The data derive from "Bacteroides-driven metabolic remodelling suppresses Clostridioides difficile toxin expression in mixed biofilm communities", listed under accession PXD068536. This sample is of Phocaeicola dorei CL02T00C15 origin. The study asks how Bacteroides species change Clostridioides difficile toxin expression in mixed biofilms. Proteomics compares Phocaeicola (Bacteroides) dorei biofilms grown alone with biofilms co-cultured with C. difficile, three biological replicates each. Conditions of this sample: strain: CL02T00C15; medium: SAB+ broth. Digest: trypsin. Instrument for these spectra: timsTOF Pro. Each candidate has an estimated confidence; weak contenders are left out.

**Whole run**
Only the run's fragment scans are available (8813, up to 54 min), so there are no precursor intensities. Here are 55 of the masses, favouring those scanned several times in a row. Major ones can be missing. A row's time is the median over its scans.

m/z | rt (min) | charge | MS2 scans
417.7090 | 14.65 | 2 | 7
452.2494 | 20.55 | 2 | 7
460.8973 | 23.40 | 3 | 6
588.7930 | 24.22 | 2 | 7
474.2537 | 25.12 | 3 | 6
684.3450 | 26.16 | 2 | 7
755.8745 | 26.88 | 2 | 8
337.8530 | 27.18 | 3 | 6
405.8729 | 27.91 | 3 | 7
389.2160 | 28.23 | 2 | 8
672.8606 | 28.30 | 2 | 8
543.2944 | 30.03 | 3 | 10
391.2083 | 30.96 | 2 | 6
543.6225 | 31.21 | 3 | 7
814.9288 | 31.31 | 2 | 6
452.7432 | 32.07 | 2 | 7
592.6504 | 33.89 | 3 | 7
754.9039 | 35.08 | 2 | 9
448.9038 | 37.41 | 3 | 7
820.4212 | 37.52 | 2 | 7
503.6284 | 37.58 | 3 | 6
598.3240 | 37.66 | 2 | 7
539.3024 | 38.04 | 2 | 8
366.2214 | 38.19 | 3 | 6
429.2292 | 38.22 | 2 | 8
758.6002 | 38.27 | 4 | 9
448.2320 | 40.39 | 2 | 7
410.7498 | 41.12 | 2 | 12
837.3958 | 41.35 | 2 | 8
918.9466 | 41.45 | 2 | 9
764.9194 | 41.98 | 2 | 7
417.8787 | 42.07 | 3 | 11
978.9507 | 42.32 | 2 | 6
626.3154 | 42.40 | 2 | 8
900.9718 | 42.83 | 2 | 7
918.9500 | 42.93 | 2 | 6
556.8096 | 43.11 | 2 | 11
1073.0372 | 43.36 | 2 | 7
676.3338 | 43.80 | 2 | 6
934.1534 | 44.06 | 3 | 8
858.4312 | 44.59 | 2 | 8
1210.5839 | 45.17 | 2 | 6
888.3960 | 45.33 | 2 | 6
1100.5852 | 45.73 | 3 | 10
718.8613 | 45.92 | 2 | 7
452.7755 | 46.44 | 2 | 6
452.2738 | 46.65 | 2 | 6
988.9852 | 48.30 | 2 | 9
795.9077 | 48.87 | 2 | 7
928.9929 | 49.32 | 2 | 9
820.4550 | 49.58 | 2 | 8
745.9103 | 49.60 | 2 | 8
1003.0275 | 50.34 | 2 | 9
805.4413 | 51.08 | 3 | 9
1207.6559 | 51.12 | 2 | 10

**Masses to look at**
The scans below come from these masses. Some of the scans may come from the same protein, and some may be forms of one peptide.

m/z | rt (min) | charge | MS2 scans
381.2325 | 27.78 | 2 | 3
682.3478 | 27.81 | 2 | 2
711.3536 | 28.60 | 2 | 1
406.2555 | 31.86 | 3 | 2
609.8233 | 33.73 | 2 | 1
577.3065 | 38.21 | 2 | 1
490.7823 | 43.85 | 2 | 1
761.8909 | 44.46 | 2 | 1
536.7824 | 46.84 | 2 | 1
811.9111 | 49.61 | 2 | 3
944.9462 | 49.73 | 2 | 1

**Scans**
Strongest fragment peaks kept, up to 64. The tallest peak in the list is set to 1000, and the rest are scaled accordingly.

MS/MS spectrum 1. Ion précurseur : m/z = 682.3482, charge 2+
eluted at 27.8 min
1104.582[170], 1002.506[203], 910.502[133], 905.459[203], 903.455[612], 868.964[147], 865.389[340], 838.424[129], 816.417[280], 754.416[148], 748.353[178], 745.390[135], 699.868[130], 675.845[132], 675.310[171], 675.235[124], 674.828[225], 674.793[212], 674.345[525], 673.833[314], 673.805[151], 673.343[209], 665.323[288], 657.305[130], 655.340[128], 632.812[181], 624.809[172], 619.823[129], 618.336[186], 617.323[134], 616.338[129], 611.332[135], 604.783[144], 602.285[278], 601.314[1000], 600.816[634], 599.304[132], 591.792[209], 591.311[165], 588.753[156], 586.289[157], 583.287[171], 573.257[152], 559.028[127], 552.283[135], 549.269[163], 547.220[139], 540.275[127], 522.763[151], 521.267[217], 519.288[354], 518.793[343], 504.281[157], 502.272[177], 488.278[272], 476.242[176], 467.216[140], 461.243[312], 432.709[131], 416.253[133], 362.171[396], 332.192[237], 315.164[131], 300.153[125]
Putative IDs:
  YPTVSAEQGVQGK 99%
Protein: a variant or close relative of TonB family protein (FSA04_08155, A0A5C6L939)
Labelled peaks: 315.164 y3-NH3, 332.192 y3, 362.171 b3, 461.243 b4, 488.278 y5, 552.283 y11²⁺, 599.304 y6-NH3, 600.816 y12²⁺, 616.338 y6, 673.343 p-H2O²⁺, 673.833 p-NH3²⁺, 745.390 y7, 748.353 b7, 816.417 y8, 903.455 y9, 1002.506 y10

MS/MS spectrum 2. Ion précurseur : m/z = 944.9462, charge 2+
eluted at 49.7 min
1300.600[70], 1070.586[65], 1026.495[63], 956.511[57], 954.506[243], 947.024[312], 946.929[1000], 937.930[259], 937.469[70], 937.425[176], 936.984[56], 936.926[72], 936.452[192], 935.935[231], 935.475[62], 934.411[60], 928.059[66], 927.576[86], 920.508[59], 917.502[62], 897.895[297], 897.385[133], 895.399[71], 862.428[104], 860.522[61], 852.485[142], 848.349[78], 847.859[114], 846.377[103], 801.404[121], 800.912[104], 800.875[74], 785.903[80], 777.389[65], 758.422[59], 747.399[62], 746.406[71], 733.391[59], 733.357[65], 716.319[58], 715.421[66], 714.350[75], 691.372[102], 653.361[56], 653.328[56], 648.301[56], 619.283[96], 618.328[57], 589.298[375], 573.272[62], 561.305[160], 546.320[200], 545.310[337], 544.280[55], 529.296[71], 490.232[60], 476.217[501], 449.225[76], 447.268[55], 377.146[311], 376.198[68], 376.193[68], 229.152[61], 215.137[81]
Putative IDs:
  FNDVLGSMYDTTPMLGK 90%
Protein: SusD/RagB family nutrient-binding outer membrane lipoprotein (CE91St7_06580, A0A076IYF5)
Labelled peaks: 377.146 b3, 476.217 b4, 545.310 y5, 561.305 a5, 589.298 b5, 716.319 b7-NH3, 733.357 b7, 747.399 y7, 846.377 b8-H2O, 862.428 y8, 935.935 p-H2O²⁺, 1300.600 y12

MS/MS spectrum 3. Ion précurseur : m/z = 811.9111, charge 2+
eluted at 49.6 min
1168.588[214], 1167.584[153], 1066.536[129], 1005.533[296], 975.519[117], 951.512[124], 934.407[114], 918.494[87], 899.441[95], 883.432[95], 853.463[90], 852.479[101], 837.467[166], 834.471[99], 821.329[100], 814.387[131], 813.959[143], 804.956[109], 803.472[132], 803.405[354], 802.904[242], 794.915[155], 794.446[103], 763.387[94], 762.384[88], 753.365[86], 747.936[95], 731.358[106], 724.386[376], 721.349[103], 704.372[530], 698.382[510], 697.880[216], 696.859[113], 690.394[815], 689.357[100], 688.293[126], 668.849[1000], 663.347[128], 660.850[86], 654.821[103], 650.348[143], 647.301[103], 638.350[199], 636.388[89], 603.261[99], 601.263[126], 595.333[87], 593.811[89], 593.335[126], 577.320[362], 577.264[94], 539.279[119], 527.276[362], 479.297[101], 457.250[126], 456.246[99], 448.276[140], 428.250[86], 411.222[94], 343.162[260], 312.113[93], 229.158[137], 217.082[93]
Putative IDs:
  VNELTDNLFETISK 90%
Protein: Flavin reductase family protein (GKD17_23160, A0A858XU52)
Labelled peaks: 343.162 b3, 428.250 a4, 448.276 y4, 456.246 b4, 539.279 b5-H2O, 577.320 y5, 696.859 y12-NH3²⁺, 724.386 y6, 753.365 y13-H2O²⁺, 762.384 y13²⁺, 802.904 p-H2O²⁺, 803.405 p-NH3²⁺, 837.467 y7, 899.441 b8, 951.512 y8, 1066.536 y9, 1167.584 y10, 1168.588 y10 iso1

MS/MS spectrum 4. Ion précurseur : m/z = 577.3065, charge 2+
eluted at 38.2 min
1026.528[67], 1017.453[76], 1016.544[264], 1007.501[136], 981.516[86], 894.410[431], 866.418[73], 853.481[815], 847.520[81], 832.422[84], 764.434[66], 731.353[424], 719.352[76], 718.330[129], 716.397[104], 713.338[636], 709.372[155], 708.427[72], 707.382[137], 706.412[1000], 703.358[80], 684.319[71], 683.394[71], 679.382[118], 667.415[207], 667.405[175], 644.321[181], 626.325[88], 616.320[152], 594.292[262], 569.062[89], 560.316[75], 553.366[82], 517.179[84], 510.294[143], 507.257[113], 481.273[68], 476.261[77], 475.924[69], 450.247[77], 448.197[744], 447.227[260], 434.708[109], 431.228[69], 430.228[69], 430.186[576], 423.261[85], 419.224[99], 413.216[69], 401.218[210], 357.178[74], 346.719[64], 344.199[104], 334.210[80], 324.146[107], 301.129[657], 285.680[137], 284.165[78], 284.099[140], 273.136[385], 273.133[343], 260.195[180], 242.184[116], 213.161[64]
Putative IDs:
  HYFPVSYLK 99%
Protein: beta-N-acetylhexosaminidase (GKD17_11490, A0A413GB18)
Labelled peaks: 242.184 y2-H2O, 260.195 y2, 273.133 b4²⁺, 273.136 a2, 301.129 b2, 344.199 int. FPV, 357.178 b6-H2O²⁺, 423.261 y3, 430.186 b3-H2O, 431.228 int. FPVS, 448.197 b3, 507.257 int. YFPV, 510.294 y4, 616.320 a5, 644.321 b5, 703.358 a6, 706.412 y6, 713.338 b6-H2O, 731.353 b6, 853.481 y7, 866.418 a7, 894.410 b7, 1007.501 b8, 1016.544 y8

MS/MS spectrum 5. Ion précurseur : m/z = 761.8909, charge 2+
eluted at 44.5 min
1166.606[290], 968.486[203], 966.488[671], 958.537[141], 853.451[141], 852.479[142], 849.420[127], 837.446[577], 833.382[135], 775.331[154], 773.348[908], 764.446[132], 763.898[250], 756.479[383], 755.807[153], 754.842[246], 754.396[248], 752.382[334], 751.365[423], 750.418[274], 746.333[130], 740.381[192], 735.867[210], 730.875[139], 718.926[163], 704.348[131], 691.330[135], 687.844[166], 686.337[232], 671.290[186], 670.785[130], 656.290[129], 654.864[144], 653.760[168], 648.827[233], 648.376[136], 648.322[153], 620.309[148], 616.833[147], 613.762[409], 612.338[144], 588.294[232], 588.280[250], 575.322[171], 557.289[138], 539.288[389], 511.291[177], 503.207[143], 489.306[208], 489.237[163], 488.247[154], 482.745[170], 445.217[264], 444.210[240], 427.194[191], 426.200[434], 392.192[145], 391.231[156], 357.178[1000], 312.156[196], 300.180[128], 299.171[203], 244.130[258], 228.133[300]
Putative IDs:
  NIESIESNFTQIK 99%
Protein: Outer membrane lipoprotein carrier protein LolA (GKD17_21815, A0A858XSI4)
Labelled peaks: 228.133 b2, 357.178 b3, 426.200 b4-H2O, 444.210 b4, 489.306 y4, 539.288 b5-H2O, 557.289 b5, 648.322 y11²⁺, 648.827 y11²⁺ iso1, 686.337 b6, 750.418 y6, 837.446 y7, 966.488 y8, 1166.606 y10

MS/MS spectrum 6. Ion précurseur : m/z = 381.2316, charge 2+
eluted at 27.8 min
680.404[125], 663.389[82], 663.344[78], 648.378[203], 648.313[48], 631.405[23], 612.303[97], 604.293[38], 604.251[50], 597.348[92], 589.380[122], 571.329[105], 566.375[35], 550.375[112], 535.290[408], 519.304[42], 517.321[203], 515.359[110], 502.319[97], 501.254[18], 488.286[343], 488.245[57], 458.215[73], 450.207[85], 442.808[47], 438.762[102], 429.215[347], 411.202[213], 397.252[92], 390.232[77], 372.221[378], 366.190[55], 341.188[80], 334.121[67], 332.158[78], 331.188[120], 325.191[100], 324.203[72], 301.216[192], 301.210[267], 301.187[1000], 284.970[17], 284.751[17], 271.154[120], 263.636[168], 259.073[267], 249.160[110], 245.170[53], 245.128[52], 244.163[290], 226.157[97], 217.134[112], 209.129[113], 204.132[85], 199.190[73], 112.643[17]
Putative IDs:
  ILYAPGK 98%
Protein: Glutamate dehydrogenase (E1I98_18910, A0A4R4GEW2)
Labelled peaks: 204.132 y2, 301.187 y3, 332.158 int. YAP, 372.221 y4, 390.232 b3, 535.290 y5, 597.348 b6-H2O, 648.378 y6

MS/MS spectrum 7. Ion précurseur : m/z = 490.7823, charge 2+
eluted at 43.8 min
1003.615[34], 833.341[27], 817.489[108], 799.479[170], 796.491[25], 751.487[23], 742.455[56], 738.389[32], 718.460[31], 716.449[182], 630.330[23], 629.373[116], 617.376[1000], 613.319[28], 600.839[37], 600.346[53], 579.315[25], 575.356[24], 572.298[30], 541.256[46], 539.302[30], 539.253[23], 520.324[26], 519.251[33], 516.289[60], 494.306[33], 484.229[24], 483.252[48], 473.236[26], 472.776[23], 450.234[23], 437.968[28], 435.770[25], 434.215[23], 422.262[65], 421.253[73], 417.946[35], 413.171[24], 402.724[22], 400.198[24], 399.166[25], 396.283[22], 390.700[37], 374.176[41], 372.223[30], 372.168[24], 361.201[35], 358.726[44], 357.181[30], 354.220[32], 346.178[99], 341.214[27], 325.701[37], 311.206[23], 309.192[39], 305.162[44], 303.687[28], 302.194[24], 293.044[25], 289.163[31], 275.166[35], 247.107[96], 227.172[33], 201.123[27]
Putative IDs:
  YTVPVVFR 99%
Protein: a variant or close relative of TonB family protein (FSA04_08155, A0A5C6L939)
Labelled peaks: 201.123 int. TV, 247.107 b2-H2O, 305.162 y2-NH3, 309.192 y5²⁺, 346.178 b3-H2O, 358.726 y6²⁺, 421.253 y3, 520.324 y4, 600.346 y5-NH3, 617.376 y5, 716.449 y6, 799.479 y7-H2O, 817.489 y7

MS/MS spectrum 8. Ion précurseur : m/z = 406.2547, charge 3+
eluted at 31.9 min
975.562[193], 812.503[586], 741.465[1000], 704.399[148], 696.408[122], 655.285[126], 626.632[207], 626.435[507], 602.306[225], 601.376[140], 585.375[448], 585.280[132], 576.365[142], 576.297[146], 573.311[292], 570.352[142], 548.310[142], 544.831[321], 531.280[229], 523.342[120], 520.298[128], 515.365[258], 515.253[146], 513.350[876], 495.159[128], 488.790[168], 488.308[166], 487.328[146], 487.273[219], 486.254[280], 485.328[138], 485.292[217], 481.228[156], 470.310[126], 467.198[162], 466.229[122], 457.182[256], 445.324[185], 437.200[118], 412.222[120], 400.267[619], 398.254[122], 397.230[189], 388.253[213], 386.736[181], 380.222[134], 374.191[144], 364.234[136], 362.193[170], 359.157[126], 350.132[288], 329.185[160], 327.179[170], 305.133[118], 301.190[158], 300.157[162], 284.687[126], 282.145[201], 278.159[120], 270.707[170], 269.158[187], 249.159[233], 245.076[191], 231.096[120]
Putative IDs:
  KLYADLIKPR 99%
Protein: Flavin reductase family protein (GKD17_23160, A0A858XU52)
Labelled peaks: 300.157 int. ADL, 350.132 int. YAD, 400.267 y3, 513.350 y4, 544.831 y9²⁺, 573.311 b5-H2O, 626.435 y5, 704.399 b6, 741.465 y6, 812.503 y7, 975.562 y8

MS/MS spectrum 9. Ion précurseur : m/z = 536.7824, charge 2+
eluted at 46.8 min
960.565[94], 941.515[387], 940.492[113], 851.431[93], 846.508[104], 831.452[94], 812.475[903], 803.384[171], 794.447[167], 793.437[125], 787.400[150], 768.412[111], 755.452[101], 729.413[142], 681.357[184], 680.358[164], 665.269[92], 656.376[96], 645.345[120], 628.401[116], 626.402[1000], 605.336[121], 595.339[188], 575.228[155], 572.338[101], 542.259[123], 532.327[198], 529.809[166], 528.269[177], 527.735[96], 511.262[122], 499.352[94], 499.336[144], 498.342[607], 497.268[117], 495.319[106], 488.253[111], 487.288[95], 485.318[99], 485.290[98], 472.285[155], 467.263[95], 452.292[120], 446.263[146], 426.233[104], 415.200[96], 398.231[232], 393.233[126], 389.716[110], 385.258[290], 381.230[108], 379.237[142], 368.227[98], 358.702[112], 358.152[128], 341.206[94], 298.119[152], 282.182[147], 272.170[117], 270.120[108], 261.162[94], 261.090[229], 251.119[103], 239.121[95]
Putative IDs:
  MEWQILPR 99%
Protein: beta-N-acetylhexosaminidase (GKD17_11490, A0A413GB18)
Labelled peaks: 261.090 b2, 272.170 y2, 368.227 y3-NH3, 385.258 y3, 398.231 y6-NH3²⁺, 498.342 y4, 528.269 p-NH3²⁺, 575.228 b4, 626.402 y5, 812.475 y6, 941.515 y7

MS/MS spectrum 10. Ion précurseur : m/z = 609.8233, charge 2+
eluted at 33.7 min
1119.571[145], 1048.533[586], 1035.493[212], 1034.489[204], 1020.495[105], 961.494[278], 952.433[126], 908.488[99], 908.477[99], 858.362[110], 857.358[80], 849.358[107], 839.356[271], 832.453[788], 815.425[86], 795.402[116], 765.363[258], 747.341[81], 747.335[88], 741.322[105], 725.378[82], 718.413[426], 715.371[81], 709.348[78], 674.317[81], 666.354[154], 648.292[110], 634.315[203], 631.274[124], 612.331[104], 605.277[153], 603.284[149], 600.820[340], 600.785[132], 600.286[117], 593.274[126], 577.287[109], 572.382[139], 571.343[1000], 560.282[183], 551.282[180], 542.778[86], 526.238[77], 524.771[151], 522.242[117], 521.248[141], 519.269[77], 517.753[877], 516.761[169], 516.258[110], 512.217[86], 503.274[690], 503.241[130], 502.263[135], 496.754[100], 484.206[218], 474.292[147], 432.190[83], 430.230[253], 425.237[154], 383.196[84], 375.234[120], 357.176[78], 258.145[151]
Putative IDs:
  VASENFPVVEK 99%
Protein: beta-N-acetylhexosaminidase (GKD17_11490, A0A413GB18)
Labelled peaks: 258.145 b3, 425.237 int. PVVE, 474.292 y4, 484.206 b5-NH3, 516.258 y9-NH3²⁺, 524.771 y9²⁺, 551.282 y10-H2O²⁺, 560.282 y10²⁺, 571.343 y5, 600.820 p-H2O²⁺, 631.274 b6-NH3, 648.292 b6, 718.413 y6, 815.425 y7-NH3, 832.453 y7, 961.494 y8, 1048.533 y9, 1119.571 y10

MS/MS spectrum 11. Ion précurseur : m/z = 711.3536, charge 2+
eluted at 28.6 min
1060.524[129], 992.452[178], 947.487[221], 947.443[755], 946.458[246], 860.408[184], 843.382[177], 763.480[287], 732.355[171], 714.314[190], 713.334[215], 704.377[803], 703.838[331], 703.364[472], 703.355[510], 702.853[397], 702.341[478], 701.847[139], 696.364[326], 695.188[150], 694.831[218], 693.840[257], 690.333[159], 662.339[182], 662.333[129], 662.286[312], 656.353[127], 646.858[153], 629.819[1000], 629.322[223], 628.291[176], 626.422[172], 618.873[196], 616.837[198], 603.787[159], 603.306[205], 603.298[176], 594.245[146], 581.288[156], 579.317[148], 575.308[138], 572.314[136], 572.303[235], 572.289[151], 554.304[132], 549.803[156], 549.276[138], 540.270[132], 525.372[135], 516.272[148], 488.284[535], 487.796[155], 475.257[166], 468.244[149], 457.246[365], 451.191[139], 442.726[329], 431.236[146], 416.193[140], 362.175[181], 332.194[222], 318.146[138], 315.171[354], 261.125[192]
Putative IDs:
  YPTISQEN(deam)GVQGK 99%
Protein: TonB family protein (FSA04_08155, A0A5C6L939)
Labelled peaks: 261.125 b2, 315.171 y3-NH3, 332.194 y3, 362.175 b3, 457.246 b4-H2O, 475.257 b4, 488.284 y5, 572.289 y11-H2O²⁺, 581.288 y11²⁺, 603.306 y6, 629.819 y12²⁺, 702.341 p-H2O²⁺, 732.355 y7, 843.382 y8-NH3, 860.408 y8, 947.443 y9, 1060.524 y10

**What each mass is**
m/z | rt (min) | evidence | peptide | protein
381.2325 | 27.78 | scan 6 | ILYAPGK | Glutamate dehydrogenase (A0A4R4GEW2)
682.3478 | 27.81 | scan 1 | YPTVSAEQGVQGK | a variant or close relative of TonB family protein (A0A5C6L939)
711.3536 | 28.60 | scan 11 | YPTISQEN(deam)GVQGK | TonB family protein (A0A5C6L939)
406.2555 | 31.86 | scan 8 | KLYADLIKPR | Flavin reductase family protein (A0A858XU52)
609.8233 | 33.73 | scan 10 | VASENFPVVEK | beta-N-acetylhexosaminidase (A0A413GB18)
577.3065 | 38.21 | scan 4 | HYFPVSYLK | beta-N-acetylhexosaminidase (A0A413GB18)
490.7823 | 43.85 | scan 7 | YTVPVVFR | a variant or close relative of TonB family protein (A0A5C6L939)
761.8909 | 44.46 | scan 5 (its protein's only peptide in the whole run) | NIESIESNFTQIK | Outer membrane lipoprotein carrier protein LolA (A0A858XSI4) (rests on one peptide)
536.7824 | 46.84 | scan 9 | MEWQILPR | beta-N-acetylhexosaminidase (A0A413GB18)
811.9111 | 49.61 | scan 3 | VNELTDNLFETISK | Flavin reductase family protein (A0A858XU52)
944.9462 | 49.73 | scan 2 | FNDVLGSMYDTTPMLGK | SusD/RagB family nutrient-binding outer membrane lipoprotein (A0A076IYF5)

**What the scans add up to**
- Scans 1, 7 and 11: 3 peptides of TonB family protein (FSA04_08155, A0A5C6L939) or of its close relatives.
- Scans 3 and 8: 2 peptides of Flavin reductase family protein (GKD17_23160, A0A858XU52). These scans cover residues 6-19 and 126-135 of its 168 residues.
- Scans 4, 9 and 10: 3 peptides of beta-N-acetylhexosaminidase (GKD17_11490, A0A413GB18). These scans cover residues 177-185, 490-497 and 711-721 of its 773 residues.